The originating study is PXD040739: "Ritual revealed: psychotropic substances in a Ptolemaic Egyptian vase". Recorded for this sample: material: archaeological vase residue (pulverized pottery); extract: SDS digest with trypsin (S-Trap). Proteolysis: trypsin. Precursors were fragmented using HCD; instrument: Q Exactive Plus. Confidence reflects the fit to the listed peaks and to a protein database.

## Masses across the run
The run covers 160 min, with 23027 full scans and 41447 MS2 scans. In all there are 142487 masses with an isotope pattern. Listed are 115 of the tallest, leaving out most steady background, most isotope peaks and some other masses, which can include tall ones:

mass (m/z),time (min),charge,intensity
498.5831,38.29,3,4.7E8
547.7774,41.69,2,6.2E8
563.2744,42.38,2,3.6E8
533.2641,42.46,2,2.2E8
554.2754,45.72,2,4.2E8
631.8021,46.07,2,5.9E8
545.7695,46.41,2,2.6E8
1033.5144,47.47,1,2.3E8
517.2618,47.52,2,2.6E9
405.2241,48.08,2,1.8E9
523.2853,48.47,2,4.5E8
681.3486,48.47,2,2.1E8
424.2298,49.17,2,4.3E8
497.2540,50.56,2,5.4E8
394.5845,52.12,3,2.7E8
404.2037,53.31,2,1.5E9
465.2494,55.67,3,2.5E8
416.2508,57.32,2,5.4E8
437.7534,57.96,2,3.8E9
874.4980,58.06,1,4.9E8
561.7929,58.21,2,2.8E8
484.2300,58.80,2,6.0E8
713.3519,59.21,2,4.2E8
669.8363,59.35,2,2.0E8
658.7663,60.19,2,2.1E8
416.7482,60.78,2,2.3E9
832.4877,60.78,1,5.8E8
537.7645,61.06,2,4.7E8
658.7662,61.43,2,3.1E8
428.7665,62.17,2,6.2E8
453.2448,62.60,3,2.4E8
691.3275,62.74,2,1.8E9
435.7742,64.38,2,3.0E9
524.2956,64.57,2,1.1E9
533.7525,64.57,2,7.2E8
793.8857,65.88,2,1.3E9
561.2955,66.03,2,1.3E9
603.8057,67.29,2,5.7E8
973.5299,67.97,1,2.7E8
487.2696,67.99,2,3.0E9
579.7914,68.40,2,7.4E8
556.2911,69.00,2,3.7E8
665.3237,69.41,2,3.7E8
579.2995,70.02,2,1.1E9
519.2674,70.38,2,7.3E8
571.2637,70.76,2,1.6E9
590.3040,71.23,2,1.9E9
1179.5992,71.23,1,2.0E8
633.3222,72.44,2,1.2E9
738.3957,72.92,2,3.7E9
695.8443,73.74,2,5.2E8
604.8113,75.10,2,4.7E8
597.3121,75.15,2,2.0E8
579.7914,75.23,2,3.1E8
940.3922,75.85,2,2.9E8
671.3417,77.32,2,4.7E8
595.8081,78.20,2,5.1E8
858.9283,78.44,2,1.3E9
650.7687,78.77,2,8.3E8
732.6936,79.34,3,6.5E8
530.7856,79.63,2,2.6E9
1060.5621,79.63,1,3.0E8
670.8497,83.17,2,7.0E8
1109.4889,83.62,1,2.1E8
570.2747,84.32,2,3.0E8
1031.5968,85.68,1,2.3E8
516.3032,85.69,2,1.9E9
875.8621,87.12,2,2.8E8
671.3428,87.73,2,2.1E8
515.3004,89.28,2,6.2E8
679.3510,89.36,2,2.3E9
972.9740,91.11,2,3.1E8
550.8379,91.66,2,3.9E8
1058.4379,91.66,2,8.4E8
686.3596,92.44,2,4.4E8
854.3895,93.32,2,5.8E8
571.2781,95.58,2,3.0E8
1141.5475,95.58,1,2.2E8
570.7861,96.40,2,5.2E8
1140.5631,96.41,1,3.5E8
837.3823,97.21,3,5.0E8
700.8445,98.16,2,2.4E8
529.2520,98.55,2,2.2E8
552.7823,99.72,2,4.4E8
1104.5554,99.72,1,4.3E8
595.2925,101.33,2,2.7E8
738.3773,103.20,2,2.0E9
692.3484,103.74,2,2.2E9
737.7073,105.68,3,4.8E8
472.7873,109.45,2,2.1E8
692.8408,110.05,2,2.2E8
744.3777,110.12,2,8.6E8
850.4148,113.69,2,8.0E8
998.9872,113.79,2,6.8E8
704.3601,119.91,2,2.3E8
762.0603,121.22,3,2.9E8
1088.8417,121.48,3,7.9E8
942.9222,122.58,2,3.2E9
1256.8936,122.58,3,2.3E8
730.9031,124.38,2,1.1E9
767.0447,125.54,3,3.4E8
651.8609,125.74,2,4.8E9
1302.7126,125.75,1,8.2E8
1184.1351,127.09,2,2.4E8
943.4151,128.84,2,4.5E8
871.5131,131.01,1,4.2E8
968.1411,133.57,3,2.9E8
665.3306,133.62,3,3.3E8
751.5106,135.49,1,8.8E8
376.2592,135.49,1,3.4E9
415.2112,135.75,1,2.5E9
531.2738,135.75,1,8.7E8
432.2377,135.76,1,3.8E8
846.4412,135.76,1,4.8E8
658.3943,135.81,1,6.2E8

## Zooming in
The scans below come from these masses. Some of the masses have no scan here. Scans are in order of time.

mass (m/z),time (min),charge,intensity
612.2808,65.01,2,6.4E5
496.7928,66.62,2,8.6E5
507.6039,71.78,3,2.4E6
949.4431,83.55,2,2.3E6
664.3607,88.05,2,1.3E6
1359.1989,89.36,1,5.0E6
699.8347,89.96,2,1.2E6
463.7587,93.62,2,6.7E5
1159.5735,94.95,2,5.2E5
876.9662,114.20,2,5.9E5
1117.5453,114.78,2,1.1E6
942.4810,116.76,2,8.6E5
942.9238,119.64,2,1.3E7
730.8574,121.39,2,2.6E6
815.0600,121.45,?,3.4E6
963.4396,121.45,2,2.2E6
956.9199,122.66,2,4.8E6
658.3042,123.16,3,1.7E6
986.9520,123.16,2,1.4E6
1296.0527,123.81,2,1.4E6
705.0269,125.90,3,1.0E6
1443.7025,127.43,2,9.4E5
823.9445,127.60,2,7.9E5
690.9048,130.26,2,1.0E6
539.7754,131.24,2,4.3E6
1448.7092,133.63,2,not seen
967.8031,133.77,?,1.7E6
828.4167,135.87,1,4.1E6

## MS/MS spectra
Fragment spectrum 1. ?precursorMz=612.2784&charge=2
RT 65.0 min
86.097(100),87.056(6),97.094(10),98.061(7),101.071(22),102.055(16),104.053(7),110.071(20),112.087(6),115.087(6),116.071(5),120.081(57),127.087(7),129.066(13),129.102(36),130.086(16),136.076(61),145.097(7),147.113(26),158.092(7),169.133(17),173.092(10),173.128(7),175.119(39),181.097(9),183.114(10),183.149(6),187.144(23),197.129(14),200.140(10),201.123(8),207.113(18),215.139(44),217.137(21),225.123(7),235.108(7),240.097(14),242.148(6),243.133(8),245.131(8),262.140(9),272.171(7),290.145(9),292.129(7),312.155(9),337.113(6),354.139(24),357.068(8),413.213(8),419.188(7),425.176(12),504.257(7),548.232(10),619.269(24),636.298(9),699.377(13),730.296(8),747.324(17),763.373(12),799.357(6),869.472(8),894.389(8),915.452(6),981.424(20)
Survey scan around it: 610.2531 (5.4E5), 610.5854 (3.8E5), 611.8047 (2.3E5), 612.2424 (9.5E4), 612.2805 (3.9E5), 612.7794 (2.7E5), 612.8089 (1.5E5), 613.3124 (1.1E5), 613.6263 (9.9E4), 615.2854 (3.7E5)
Matched peaks: imm(L/I) (86.10); imm(Q) (101.07); a1 (102.06); imm(R-NH3) (112.09); imm(Y) (136.08); y1-NH3 (158.09); y1 (175.12); a2 (215.14); b2-H2O (225.12); b2 (243.13); y2 (290.15); y3 (419.19); y4 (548.23); y5 (619.27); y6-NH3 (730.30); y6 (747.32); y8 (981.42)
ID: ELAYQAEEDR
Conf.: highly likely

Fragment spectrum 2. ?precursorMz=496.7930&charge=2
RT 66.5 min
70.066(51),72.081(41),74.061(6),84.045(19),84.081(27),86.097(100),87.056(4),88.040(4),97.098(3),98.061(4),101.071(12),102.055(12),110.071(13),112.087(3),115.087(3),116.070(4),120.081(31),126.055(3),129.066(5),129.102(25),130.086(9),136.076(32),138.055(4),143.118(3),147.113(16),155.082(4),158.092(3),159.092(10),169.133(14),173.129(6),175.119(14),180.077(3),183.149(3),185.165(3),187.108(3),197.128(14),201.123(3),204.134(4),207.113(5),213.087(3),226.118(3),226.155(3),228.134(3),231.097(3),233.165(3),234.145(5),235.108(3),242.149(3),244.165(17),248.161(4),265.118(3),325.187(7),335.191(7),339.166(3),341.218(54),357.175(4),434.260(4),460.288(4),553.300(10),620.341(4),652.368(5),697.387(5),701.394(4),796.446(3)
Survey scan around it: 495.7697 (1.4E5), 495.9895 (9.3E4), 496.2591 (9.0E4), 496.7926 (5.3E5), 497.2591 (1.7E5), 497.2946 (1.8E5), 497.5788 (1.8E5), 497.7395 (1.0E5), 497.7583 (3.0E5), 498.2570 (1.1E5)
Matched peaks: imm(P) (70.07); imm(V) (72.08); imm(Q-NH3) (84.05); imm(K-NH3) (84.08); imm(L/I) (86.10); imm(D) (88.04); imm(Q) (101.07); y1-H2O (129.10); y1-NH3 (130.09); y1 (147.11); a2 (169.13); b2 (197.13); DP internal (213.09); y2-H2O (226.16); VQ internal (228.13); QL internal (242.15); y2 (244.17); PVQ internal (325.19); y3 (341.22); QLD internal (357.18); PVQLD internal (553.30); b6 (652.37); y6 (697.39)
ID: VPVQLDPPK
Conf.: almost certain

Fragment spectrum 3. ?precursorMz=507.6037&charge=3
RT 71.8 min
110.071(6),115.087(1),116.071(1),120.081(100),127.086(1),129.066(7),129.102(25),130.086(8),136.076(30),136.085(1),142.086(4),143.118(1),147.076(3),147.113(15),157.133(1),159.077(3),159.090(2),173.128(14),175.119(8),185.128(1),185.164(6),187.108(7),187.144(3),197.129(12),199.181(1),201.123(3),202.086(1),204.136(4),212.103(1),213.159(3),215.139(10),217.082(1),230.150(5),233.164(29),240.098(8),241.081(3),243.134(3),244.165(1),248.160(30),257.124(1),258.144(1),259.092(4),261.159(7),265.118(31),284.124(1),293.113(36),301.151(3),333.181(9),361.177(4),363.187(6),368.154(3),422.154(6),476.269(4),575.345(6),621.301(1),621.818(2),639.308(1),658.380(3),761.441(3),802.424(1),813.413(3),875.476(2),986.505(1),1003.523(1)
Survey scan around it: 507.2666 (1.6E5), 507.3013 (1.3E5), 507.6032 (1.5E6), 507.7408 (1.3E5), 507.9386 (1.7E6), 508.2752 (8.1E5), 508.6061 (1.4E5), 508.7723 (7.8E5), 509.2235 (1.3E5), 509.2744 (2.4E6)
Matched peaks: y2-NH3++ (116.07); imm(F) (120.08); y1-H2O (129.10); y1-NH3 (130.09); y1 (147.11); VL-CO internal (185.16); VL internal (213.16); LE-CO internal (215.14); DT internal (217.08); y2-H2O (230.15); a2 (233.16); LE internal (243.13); y2 (248.16); QQ internal (257.12); b2 (261.16); NK[+58.0055] internal (301.15); y3 (363.19); y4 (476.27); y5 (575.35); y10-H2O++ (621.82); y6 (761.44); y7 (875.48); y8-NH3 (986.51); y8 (1003.52)
ID: FLEQQNK[+58.0055]VLDTK
Conf.: more likely than not

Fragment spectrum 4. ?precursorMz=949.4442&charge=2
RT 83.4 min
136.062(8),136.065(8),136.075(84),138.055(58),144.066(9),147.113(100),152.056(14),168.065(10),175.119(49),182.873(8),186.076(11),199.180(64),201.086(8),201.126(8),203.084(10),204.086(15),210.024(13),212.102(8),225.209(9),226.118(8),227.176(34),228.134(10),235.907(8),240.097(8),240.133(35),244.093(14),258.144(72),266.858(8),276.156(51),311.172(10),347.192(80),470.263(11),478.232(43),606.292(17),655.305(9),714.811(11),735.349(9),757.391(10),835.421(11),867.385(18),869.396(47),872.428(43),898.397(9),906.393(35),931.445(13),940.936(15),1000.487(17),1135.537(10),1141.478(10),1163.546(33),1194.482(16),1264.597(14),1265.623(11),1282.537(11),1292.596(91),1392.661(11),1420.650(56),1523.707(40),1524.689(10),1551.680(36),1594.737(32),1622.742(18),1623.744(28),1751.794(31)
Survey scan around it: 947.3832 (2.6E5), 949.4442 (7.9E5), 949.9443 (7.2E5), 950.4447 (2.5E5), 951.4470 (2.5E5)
Matched peaks: imm(Y) (136.08); y1 (147.11); a2 (199.18); AE internal (201.09); MA internal (203.08); b2 (227.18); LN internal (228.13); NE internal (244.09); y2-H2O (258.14); y2 (276.16); y3 (347.19); b4 (470.26); y4 (478.23); y5 (606.29); y11++ (714.81); y6 (735.35); b6 (757.39); b14-H2O++ (867.39); b7 (872.43); y7 (898.40); p-NH3++ (940.94); b8 (1000.49); y9 (1141.48); b9 (1163.55); a10 (1264.60); b10 (1292.60); a11 (1392.66); b11 (1420.65); a12 (1523.71); b12 (1551.68); a13 (1594.74); b13 (1622.74); b13 M+1 (1623.74); b14 (1751.79)
ID: ILNEMRDQYEQMAEK
Conf.: almost certain

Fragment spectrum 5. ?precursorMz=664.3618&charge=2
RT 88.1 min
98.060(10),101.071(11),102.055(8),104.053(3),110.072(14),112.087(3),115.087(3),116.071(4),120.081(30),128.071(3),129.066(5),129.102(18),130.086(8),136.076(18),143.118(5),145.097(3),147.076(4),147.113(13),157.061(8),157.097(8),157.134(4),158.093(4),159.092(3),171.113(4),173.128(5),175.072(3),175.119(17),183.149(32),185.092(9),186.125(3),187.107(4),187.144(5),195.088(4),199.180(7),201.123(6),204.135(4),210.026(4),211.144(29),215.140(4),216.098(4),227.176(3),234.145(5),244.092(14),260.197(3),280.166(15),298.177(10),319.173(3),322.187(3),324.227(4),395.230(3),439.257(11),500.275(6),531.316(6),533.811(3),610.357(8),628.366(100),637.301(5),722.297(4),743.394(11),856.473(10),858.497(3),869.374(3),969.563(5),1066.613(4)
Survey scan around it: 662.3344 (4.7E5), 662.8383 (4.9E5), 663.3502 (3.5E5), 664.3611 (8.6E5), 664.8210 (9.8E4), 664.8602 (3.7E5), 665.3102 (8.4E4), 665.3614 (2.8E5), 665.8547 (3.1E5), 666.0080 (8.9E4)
Matched peaks: y1-H2O (129.10); y1-NH3 (130.09); a2 (147.08); y1 (147.11); b2-H2O (157.06); b2 (175.07); y2 (234.15); b3-H2O (244.09); SPL-H2O internal (280.17); SPL internal (298.18); PLI internal (324.23); PPSL internal (395.23); PLID internal (439.26); y5 (531.32); y10++ (533.81); y6-H2O (610.36); y6 (628.37); y7 (743.39); y8 (856.47); y9 (969.56); y10 (1066.61)
ID: SSSPLIDPPSLSK
Conf.: almost certain

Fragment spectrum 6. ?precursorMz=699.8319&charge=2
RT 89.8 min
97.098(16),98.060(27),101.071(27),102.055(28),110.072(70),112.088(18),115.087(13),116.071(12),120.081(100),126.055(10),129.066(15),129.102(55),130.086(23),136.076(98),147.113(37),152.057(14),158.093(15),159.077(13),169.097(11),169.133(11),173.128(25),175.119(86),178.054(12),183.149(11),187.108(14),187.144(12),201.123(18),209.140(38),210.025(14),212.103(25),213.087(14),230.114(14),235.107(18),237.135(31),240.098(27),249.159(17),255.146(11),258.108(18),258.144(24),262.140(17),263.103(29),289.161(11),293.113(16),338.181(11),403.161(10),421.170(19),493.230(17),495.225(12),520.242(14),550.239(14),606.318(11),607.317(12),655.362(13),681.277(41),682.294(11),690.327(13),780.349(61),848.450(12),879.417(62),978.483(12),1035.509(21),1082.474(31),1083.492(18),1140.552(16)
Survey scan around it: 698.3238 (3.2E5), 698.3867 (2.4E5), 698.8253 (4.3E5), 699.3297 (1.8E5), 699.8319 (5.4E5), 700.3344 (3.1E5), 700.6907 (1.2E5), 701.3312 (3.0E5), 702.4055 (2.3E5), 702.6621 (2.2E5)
Matched peaks: imm(R-NH3) (112.09); imm(F) (120.08); y1-NH3 (158.09); y1 (175.12); a2 (235.11); TGV internal (258.14); b2 (263.10); y3 (289.16); b4-H2O (403.16); b4 (421.17); b5 (520.24); y7 (780.35); y8 (879.42); y9 (978.48); y10 (1035.51)
ID: FDTGVVC[+57.0215]MVTGGR
Conf.: almost certain

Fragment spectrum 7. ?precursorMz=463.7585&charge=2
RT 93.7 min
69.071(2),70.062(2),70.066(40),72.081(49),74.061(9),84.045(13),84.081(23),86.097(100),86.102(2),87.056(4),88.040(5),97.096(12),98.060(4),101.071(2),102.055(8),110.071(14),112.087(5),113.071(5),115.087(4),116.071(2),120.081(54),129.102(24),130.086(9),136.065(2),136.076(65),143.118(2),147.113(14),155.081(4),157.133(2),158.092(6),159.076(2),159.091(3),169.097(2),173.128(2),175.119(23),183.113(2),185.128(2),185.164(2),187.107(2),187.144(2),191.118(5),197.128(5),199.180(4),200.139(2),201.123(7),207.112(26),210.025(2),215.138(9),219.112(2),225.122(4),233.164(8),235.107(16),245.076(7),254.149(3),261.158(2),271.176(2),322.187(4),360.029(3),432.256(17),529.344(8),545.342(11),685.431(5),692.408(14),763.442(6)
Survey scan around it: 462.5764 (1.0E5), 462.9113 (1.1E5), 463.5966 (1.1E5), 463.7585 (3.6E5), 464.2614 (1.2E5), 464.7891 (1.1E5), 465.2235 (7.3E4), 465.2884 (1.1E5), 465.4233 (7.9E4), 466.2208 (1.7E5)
Matched peaks: imm(L/I) (86.10); imm(R-NH3) (112.09); imm(F) (120.08); imm(Y) (136.08); y1-NH3 (158.09); SL-CO internal (173.13); y1 (175.12); SL-H2O internal (183.11); AF-CO internal (191.12); SL internal (201.12); a2 (207.11); AF internal (219.11); FL-CO internal (233.16); b2 (235.11); FL internal (261.16); y2-NH3 (271.18); y4 (432.26); y5 (545.34); y6 (692.41); y7 (763.44)
ID: YAFLGSLR
Conf.: almost certain

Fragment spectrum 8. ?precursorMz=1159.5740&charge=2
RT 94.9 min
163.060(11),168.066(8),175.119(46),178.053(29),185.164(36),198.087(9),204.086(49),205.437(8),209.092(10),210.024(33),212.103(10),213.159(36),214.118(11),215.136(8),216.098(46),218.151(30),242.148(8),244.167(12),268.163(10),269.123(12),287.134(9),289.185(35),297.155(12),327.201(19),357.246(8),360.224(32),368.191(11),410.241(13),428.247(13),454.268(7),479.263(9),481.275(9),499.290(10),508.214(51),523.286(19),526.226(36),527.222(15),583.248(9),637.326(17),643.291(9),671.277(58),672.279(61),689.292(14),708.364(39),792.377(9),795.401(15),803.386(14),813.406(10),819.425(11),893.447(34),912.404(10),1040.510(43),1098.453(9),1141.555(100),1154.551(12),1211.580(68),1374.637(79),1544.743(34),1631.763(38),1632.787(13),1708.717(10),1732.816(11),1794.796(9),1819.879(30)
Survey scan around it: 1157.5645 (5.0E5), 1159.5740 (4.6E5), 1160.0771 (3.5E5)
Matched peaks: a2 (185.16); NT-H2O internal (198.09); b2 (213.16); VN internal (214.12); NT internal (216.10); y2 (218.15); NTA-H2O internal (269.12); NTA internal (287.13); y3 (289.19); b3 (327.20); y4 (360.22); b4-H2O (410.24); b4 (428.25); b5-H2O (481.28); b5 (499.29); y5 (523.29); y6 (637.33); y7 (708.36); b9-H2O (813.41); y9 (893.45); y10 (1040.51); y11 (1154.55); y12 (1211.58); y13 (1374.64); y15 (1544.74); y16 (1631.76); y17 (1732.82); y18 (1819.88)
ID: IVNTASTSGIYGNFGQANYAAAK
Conf.: almost certain

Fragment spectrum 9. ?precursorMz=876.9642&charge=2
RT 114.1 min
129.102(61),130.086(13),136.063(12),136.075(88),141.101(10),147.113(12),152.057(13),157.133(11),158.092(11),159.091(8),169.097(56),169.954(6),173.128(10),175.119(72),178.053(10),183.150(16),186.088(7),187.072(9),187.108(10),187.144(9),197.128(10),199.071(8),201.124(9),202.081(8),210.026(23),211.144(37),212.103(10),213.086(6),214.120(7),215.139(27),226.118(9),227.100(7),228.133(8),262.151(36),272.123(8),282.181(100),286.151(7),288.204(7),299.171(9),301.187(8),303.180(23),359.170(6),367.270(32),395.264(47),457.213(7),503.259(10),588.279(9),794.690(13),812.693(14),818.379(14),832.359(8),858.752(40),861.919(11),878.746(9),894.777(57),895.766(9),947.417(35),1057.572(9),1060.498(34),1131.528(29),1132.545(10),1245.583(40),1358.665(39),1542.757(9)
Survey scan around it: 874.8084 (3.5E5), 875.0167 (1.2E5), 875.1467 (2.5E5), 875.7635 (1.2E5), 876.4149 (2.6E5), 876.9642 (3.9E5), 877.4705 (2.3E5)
Matched peaks: y1-H2O (129.10); y1-NH3 (130.09); y1 (147.11); a2 (183.15); b2 (211.14); b3 (282.18); LNA internal (299.17); a4 (367.27); b4 (395.26); y7 (818.38); y8 (947.42); y9 (1060.50); y10 (1131.53); y11 (1245.58); y12 (1358.67); y14 (1542.76)
ID: LPAILNAIET[+27.9949]ENNGQK
Conf.: about even

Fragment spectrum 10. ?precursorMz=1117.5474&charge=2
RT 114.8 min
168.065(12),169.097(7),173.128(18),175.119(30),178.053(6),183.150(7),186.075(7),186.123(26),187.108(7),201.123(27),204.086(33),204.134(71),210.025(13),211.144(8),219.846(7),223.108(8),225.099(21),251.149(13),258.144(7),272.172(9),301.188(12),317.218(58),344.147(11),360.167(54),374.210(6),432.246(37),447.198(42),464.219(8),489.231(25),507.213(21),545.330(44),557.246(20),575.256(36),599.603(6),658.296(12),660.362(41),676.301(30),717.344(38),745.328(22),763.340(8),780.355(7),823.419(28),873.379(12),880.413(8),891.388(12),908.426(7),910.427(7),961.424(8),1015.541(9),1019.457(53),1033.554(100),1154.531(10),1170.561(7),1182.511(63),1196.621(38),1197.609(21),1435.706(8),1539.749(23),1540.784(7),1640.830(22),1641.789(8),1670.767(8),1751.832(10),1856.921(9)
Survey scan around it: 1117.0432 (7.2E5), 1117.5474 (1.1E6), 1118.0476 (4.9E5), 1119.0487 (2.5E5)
Matched peaks: y2-H2O (186.12); y2-NH3 (187.11); y2 (204.13); y3 (317.22); DLD internal (344.15); YPL internal (374.21); y4 (432.25); PLYD internal (489.23); y5 (545.33); y6 (660.36); PLYDLD internal (717.34); y7 (823.42); b8 (910.43); y9-H2O (1015.54); y9 (1033.55); y10 (1196.62); y12-NH3 (1435.71); y13 (1539.75); y14 (1640.83); y15-NH3 (1751.83)
ID: QIHSQTSQQYPLYDLDLGK
Conf.: highly likely

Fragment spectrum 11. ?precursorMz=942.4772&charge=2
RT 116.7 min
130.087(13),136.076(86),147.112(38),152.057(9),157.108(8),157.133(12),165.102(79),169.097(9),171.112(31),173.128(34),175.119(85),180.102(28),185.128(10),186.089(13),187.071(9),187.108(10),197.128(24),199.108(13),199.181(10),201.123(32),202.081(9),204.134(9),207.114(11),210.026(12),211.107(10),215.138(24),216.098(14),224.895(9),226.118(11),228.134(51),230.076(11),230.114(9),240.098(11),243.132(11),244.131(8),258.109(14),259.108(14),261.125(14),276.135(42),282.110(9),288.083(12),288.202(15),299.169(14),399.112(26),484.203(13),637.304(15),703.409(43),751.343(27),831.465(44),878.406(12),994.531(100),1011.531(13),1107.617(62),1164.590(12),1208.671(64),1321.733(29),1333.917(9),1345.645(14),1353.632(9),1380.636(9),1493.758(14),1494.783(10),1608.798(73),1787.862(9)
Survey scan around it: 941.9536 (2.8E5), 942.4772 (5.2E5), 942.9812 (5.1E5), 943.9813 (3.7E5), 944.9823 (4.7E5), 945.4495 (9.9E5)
Matched peaks: imm(Y) (136.08); y1-H2O (157.11); y1 (175.12); LT-H2O internal (197.13); SN internal (202.08); LT internal (215.14); QS internal (216.10); b2-NH3 (259.11); b2 (276.14); DGD internal (288.08); y2 (288.20); y6 (703.41); y7 (831.47); y8 (994.53); y9 (1107.62); y10 (1208.67); y11 (1321.73)
ID: FQDGDLTLYQSNTILR
Conf.: almost certain

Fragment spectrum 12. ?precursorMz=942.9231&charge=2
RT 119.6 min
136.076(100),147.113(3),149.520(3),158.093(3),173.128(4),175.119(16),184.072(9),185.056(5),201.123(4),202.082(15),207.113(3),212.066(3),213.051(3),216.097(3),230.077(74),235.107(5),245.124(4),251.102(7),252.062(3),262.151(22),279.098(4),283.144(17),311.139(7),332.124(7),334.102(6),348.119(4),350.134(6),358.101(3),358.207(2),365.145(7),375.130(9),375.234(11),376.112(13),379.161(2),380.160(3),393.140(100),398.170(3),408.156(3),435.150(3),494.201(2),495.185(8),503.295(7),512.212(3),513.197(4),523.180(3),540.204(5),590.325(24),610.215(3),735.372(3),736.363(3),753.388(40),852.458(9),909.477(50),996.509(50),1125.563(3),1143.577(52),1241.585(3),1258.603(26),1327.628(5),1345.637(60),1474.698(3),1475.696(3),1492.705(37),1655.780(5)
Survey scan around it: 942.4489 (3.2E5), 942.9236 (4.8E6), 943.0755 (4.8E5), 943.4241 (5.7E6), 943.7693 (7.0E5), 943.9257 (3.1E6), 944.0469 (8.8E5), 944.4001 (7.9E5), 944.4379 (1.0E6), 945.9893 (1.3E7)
Matched peaks: imm(Y) (136.08); y1-NH3 (158.09); IS-CO internal (173.13); y1 (175.12); IS internal (201.12); a2 (202.08); FS-CO internal (207.11); b2-H2O (212.07); b2-NH3 (213.05); SQ internal (216.10); b2 (230.08); FS internal (235.11); y2-NH3 (245.12); YS internal (251.10); y2 (262.15); DY internal (279.10); YF-CO internal (283.14); YF internal (311.14); FSD-H2O internal (332.12); FSD internal (350.13); y3-NH3 (358.21); a3 (365.15); b3-H2O (375.13); y3 (375.23); b3-NH3 (376.11); YSQ internal (379.16); YFS-H2O internal (380.16); b3 (393.14); YFS internal (398.17); y4 (503.30); a4 (512.21); DYFS internal (513.20); b4-NH3 (523.18); b4 (540.20); y5 (590.33); b5-NH3 (610.22); y6-H2O (735.37); y6-NH3 (736.36); y6 (753.39); y7 (852.46); y8 (909.48); y9 (996.51); y10-H2O (1125.56); y10 (1143.58); y11-NH3 (1241.59); y11 (1258.60); y12-H2O (1327.63); y12 (1345.64); y13-H2O (1474.70); y13-H2O M+1 (1475.70); y13 (1492.71); y14 (1655.78)
ID: NDYFSDFSGVYSQISR
Conf.: almost certain

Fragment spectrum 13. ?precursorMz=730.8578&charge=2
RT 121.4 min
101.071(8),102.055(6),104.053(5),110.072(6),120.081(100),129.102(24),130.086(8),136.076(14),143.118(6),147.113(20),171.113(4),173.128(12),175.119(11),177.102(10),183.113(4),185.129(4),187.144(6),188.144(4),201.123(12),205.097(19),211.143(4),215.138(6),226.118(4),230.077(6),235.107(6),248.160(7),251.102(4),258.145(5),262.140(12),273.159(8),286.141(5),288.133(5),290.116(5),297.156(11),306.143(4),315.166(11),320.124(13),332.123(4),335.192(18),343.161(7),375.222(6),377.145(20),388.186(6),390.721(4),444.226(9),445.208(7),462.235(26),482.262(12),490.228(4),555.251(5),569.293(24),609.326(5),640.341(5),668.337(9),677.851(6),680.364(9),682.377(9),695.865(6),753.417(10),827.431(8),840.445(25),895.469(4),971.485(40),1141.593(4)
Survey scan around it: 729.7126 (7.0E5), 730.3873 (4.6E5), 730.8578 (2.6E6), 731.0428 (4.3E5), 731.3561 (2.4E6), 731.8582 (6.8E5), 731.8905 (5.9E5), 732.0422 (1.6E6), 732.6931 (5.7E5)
Matched peaks: imm(M) (104.05); imm(F) (120.08); y1-H2O (129.10); y1-NH3 (130.09); GI-CO internal (143.12); y1 (147.11); GI internal (171.11); IS-CO internal (173.13); a2 (177.10); IS-H2O internal (183.11); AI internal (185.13); IS internal (201.12); b2 (205.10); GDG internal (230.08); SF internal (235.11); y2 (248.16); DGI internal (286.14); MSA internal (290.12); b3 (320.12); y3 (335.19); GDGI internal (343.16); b4 (377.15); a5 (462.24); y4 (482.26); b5 (490.23); y5 (569.29); y6 (682.38); y7 (753.42); y8 (840.45); y9 (971.49); y11 (1141.59)
ID: FGDGIMSAISFSTK
Conf.: almost certain

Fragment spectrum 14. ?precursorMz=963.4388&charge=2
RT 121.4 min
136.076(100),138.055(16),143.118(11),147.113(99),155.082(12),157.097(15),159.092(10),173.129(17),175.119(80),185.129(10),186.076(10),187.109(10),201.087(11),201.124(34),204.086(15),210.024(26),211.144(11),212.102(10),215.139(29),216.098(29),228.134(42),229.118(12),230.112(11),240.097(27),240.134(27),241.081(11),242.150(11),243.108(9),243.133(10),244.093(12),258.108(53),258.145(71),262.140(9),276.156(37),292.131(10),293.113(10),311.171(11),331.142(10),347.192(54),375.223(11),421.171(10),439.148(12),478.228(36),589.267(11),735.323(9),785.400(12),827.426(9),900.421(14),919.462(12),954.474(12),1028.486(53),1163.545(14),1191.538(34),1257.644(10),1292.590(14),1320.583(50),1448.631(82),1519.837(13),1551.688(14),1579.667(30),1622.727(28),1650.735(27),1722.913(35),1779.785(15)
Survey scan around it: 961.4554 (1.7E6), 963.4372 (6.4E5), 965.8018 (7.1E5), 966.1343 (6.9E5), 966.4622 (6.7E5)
Relative to scan 4, the neutral mass is about 27.99 Da heavier. Shared peaks include scan 4's y1, y2, y3 and y4. Moved by the same mass: that scan's b7 to 900.42, b8 to 1028.49, b9 to 1191.54, b10 to 1320.58, b11 to 1448.63.
Matched peaks: imm(Y) (136.08); y1 (147.11); AE internal (201.09); NE-CO internal (216.10); LN internal (228.13); EQ-CO internal (230.11); EQ-H2O internal (240.10); NE internal (244.09); EQ internal (258.11); y2-H2O (258.15); y2 (276.16); QY internal (292.13); YE internal (293.11); QMA internal (331.14); y3 (347.19); QYE internal (421.17); y4 (478.23); y5-NH3 (589.27); y6 (735.32); b6 (785.40); b7 (900.42); b8 (1028.49); a9 (1163.55); b9 (1191.54); a10 (1292.59); b10 (1320.58); b11 (1448.63); a12 (1551.69); b12 (1579.67); a13 (1622.73); b13 (1650.74); b14 (1779.79)
ID: [+27.9949]-ILNEMRDQYEQMAEK
Conf.: more likely than not

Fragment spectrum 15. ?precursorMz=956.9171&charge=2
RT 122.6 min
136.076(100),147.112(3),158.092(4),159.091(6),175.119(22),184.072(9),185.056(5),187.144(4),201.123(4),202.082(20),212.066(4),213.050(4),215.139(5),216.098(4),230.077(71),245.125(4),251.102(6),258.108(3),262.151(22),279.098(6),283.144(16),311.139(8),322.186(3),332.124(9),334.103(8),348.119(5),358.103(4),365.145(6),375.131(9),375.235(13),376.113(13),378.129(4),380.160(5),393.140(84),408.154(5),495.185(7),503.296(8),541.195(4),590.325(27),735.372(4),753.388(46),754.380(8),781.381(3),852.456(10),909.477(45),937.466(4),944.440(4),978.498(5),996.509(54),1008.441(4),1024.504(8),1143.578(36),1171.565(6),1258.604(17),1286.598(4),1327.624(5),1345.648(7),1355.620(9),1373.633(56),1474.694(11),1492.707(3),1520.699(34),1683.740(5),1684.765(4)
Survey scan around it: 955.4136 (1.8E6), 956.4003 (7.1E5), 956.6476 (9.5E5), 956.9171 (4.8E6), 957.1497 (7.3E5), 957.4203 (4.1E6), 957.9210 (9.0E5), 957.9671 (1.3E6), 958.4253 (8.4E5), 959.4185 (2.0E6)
Compared with scan 12, the neutral mass is about 27.99 Da heavier. Shared peaks include that scan's y4, y5, y6, y7, y8, y9, y10 and y11. Shifted by that mass: that scan's y12 to 1373.63, y13 to 1520.70.
Matched peaks: imm(Y) (136.08); y1-NH3 (158.09); y1 (175.12); IS internal (201.12); a2 (202.08); b2-H2O (212.07); b2-NH3 (213.05); SQ internal (216.10); b2 (230.08); y2-NH3 (245.13); YS internal (251.10); y2 (262.15); DY internal (279.10); YF-CO internal (283.14); YF internal (311.14); a3 (365.15); b3-H2O (375.13); y3 (375.24); b3-NH3 (376.11); FS[+27.9949]D internal (378.13); b3 (393.14); y4 (503.30); DYFS[+27.9949] internal (541.20); y5 (590.33); y6-H2O (735.37); y6 (753.39); y7 (852.46); y8 (909.48); y9-H2O (978.50); y9 (996.51); y10 (1143.58); y11 (1258.60); y12-H2O (1355.62); y12 (1373.63); y13 (1520.70)
ID: NDYFS[+27.9949]DFSGVYSQISR
Conf.: highly likely

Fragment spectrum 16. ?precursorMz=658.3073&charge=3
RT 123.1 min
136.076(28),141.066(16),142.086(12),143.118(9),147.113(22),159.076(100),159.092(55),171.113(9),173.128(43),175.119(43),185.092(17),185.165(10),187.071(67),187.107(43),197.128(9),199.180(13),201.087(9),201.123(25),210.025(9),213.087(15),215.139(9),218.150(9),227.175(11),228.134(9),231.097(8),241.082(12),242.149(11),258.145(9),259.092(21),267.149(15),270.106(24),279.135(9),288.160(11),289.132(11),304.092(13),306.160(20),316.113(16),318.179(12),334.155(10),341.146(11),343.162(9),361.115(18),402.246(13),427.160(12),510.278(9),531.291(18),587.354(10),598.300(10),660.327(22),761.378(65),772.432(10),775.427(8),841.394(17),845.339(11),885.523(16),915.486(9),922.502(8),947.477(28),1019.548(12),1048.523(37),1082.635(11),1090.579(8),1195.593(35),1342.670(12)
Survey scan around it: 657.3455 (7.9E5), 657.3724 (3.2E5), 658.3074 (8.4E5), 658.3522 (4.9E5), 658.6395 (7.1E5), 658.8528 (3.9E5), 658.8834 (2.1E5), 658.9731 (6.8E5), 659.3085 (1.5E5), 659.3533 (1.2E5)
Matched peaks: a2 (159.08); imm(W) (159.09); y1 (175.12); b2 (187.07); AE internal (201.09); TE-H2O internal (213.09); LN internal (228.13); TE internal (231.10); EE-H2O internal (241.08); EE internal (259.09); WF-CO internal (306.16); b3 (316.11); WF internal (334.16); y3 (402.25); y4 (531.29); y9++ (598.30); y5 (660.33); y6 (761.38); y7 (947.48); y8 (1048.52); y9 (1195.59); y10 (1342.67)
ID: DAEEWFFTK[+58.0055]TEELNR
Conf.: more likely than not

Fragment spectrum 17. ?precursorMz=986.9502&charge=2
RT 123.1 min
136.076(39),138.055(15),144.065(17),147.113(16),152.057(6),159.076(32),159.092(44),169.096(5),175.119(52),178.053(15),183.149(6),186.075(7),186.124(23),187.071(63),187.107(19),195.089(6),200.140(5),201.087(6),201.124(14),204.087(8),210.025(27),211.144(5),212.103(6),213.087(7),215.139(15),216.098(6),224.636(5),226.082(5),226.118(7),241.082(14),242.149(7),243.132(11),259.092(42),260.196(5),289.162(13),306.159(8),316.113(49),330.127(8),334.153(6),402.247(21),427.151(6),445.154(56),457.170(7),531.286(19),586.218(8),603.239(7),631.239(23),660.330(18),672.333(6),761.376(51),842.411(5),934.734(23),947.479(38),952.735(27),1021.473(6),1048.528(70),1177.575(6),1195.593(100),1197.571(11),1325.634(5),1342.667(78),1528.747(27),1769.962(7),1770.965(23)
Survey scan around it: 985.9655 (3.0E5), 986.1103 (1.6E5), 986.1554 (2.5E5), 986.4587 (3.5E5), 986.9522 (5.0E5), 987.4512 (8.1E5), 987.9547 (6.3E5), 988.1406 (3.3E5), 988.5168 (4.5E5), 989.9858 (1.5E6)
Matched peaks: a2 (159.08); imm(W) (159.09); y1 (175.12); b2 (187.07); AE internal (201.09); EL-CO internal (215.14); EE-H2O internal (241.08); EL internal (243.13); EE internal (259.09); y2 (289.16); WF-CO internal (306.16); b3 (316.11); AEE internal (330.13); WF internal (334.15); y3 (402.25); b4-H2O (427.15); b4 (445.15); y4 (531.29); a5 (603.24); b5 (631.24); y5 (660.33); y6 (761.38); y7 (947.48); y8 (1048.53); y9-H2O (1177.58); y9 (1195.59); y10-NH3 (1325.63); y10 (1342.67); y11 (1528.75)
ID: DAEEWFFTK[+58.0055]TEELNR
Conf.: more likely than not

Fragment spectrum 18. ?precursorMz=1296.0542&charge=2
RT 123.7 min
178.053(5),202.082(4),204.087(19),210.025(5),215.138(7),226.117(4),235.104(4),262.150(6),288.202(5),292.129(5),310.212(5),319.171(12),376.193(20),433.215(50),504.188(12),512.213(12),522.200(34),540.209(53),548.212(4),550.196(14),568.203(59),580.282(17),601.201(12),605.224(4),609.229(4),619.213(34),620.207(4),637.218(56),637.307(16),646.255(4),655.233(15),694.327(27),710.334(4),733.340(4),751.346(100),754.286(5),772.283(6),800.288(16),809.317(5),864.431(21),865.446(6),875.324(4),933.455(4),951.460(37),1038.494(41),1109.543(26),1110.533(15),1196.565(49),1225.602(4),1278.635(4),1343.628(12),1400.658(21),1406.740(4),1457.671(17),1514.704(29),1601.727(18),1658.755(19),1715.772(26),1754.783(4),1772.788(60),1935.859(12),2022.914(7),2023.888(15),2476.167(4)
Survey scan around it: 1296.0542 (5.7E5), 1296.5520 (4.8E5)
Matched peaks: b3 (202.08); y2 (262.15); GSF internal (292.13); y3 (319.17); y4 (376.19); y5 (433.22); y6 (580.28); y7 (637.31); y8 (694.33); y9-H2O (733.34); y9 (751.35); y10 (864.43); y11-H2O (933.46); y11 (951.46); y12 (1038.49); y13 (1109.54); y14 (1196.57); y15 (1343.63); y16 (1400.66); y17 (1457.67); y18 (1514.70); y19 (1601.73); y20 (1658.76); y21 (1715.77); y22-H2O (1754.78); y22 (1772.79); y23 (1935.86)
ID: GGSFGYSYGGGSGGGFSASSLGGGFGGGSR
Conf.: almost certain

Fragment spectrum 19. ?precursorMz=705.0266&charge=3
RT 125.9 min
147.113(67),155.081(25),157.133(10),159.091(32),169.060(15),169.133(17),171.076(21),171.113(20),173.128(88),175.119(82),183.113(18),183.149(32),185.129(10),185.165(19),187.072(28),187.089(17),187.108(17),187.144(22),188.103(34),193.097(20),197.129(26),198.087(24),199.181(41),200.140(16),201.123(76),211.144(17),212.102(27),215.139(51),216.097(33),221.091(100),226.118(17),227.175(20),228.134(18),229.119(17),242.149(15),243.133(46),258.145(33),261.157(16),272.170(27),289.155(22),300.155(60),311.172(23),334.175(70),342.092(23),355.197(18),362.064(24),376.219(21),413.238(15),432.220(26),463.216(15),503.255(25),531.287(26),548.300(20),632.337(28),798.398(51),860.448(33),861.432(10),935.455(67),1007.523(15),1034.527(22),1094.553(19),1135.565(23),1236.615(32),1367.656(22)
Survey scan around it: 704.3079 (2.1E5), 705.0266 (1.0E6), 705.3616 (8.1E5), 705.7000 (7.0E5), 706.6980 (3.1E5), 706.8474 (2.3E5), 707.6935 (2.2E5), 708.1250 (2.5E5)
Matched peaks: y1 (147.11); b2-H2O (187.09); y2-NH3 (258.15); y3 (376.22); y5 (548.30); y7 (798.40); y8 (935.46); y9 (1034.53); y10 (1135.57); y11 (1236.62)
ID: FGIIEGLM[+15.9949]TTVHSYTATQK
Conf.: highly likely

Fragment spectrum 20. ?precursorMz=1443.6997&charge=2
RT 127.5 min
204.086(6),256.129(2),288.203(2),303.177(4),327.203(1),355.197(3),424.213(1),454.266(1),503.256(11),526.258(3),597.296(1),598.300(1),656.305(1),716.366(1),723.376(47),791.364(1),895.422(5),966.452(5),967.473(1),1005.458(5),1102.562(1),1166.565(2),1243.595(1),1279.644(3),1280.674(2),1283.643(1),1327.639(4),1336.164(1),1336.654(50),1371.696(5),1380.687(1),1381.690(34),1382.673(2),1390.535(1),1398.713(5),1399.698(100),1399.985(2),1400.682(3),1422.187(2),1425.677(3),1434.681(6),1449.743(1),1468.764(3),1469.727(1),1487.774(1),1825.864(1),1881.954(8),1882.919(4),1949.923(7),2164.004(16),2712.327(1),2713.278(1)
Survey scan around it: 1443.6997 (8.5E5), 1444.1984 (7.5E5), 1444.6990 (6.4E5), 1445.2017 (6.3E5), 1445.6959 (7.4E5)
Matched peaks: PSA internal (256.13); y2 (288.20); PSAV internal (355.20); PSAVV internal (454.27); b6 (656.31); y14-H2O++ (716.37); y6 (723.38); y8 (895.42); y9 (966.45); b9 (1005.46); y11 (1166.57); y26++ (1243.60); y12 (1279.64); y27-H2O++ (1327.64); y27++ (1336.65); p-H2O++ (1434.68); y14 (1449.74); y20 (1881.95); b23 (2164.00); b28 (2712.33)
ID: VDWPSAVVEGGSSGSGLLTVAGDGSYQLR, carrying a sodium ion in place of a proton (+21.982 Da) at an undetermined site
Conf.: about even

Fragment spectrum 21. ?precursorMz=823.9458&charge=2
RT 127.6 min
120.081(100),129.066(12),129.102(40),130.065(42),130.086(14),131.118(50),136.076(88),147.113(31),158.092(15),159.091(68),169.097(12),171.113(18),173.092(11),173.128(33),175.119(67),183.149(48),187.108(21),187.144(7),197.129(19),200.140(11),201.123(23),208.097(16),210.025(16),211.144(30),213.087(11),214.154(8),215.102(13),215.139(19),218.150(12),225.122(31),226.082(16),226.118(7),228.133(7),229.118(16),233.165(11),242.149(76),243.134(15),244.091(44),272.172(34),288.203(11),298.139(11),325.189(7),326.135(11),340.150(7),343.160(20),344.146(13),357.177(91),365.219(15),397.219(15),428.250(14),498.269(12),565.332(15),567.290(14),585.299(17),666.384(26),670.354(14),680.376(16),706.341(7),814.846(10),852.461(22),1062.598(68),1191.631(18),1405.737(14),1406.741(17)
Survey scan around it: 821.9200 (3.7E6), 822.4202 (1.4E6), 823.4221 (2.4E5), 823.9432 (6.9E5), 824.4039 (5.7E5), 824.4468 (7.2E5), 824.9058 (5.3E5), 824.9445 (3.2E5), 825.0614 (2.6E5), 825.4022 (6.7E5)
Matched peaks: imm(F) (120.08); y1-H2O (129.10); y1-NH3 (130.09); y1 (147.11); imm(W) (159.09); a2 (200.14); y2-NH3 (201.12); y2 (218.15); b2 (228.13); b3-NH3 (340.15); b3 (357.18); y3 (365.22); PIWT internal (498.27); y5 (565.33); PIWTS internal (585.30); y6 (666.38); y7 (852.46); y9 (1062.60); y10 (1191.63)
ID: VQEVEPIWTSIFAK
Conf.: almost certain

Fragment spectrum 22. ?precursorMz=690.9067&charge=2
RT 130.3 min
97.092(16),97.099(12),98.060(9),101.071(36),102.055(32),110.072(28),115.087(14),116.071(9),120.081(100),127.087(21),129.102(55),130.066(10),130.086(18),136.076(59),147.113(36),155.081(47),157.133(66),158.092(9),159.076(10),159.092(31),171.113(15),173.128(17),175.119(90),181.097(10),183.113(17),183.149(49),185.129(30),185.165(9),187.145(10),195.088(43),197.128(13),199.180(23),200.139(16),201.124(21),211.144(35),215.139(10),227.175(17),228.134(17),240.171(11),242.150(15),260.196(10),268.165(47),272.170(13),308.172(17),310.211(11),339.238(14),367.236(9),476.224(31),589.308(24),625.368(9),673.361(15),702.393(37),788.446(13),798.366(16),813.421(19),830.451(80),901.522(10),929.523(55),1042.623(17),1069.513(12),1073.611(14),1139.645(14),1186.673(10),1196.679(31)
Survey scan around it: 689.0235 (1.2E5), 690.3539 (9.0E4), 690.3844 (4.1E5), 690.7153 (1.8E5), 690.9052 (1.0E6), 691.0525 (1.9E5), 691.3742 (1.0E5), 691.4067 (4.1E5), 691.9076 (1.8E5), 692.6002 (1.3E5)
Matched peaks: imm(Q) (101.07); a2 (157.13); y1-NH3 (158.09); imm(W) (159.09); y1 (175.12); b2 (185.13); b3 (242.15); LGP internal (268.17); PLV internal (310.21); GPLV internal (367.24); y3 (476.22); y4 (589.31); y5 (702.39); y6-NH3 (813.42); y6 (830.45); y7 (929.52); y9 (1139.65); y10 (1196.68)
ID: ALGPLVQLIWDR
Conf.: almost certain

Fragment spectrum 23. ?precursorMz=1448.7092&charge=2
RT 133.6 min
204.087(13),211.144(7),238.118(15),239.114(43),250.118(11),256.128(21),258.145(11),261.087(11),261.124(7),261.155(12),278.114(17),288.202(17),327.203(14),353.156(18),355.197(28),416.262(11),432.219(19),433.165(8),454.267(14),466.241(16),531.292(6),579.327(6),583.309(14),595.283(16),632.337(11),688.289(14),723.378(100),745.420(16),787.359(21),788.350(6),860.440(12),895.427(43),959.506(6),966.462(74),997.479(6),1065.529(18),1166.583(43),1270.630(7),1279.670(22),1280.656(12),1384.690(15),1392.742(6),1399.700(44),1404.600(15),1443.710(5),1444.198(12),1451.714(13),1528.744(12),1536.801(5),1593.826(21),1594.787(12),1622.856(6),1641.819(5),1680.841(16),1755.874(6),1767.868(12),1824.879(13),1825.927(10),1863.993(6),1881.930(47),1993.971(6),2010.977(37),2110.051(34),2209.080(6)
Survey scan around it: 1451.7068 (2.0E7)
Matched peaks: PSA-H2O internal (238.12); PSA internal (256.13); SAV internal (258.15); y2 (288.20); PSAV internal (355.20); y3 (416.26); b3 (433.17); PSAVV internal (454.27); y4 (579.33); PSAVVE internal (583.31); b6 (688.29); y6 (723.38); b7 (787.36); y8 (895.43); y9 (966.46); b9-H2O (997.48); y10 (1065.53); y11 (1166.58); y12 (1279.67); y13 (1392.74); y15 (1536.80); y16 (1593.83); y17 (1680.84); y18 (1767.87); y19 (1824.88); y20 (1881.93); y21-NH3 (1993.97); y21 (2010.98); y22 (2110.05); y23 (2209.08)
ID: VDW[+31.9898]PSAVVEGGSSGSGLLTVAGDGSYQLR
Conf.: highly likely

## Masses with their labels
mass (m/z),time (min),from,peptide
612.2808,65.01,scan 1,ELAYQAEEDR
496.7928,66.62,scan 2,VPVQLDPPK
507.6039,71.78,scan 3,FLEQQNK[+58.0055]VLDTK (uncertain)
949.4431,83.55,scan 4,ILNEMRDQYEQMAEK
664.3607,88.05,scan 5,SSSPLIDPPSLSK
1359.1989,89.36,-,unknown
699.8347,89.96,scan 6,FDTGVVC[+57.0215]MVTGGR
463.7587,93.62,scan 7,YAFLGSLR
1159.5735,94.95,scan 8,IVNTASTSGIYGNFGQANYAAAK
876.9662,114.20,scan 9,LPAILNAIET[+27.9949]ENNGQK (only a guess)
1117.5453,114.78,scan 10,QIHSQTSQQYPLYDLDLGK
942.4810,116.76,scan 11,FQDGDLTLYQSNTILR
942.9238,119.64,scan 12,NDYFSDFSGVYSQISR
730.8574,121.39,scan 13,FGDGIMSAISFSTK
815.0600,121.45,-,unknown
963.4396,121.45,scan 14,[+27.9949]-ILNEMRDQYEQMAEK (uncertain)
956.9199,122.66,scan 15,NDYFS[+27.9949]DFSGVYSQISR
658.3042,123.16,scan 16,DAEEWFFTK[+58.0055]TEELNR (uncertain)
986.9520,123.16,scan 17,DAEEWFFTK[+58.0055]TEELNR (uncertain)
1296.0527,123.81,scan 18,GGSFGYSYGGGSGGGFSASSLGGGFGGGSR
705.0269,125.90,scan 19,FGIIEGLM[+15.9949]TTVHSYTATQK
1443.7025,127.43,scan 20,"VDWPSAVVEGGSSGSGLLTVAGDGSYQLR and a sodium ion in place of a proton (+21.982 Da), position not fixed by the fragments (only a guess)"
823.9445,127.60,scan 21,VQEVEPIWTSIFAK
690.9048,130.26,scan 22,ALGPLVQLIWDR
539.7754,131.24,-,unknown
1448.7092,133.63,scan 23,VDW[+31.9898]PSAVVEGGSSGSGLLTVAGDGSYQLR
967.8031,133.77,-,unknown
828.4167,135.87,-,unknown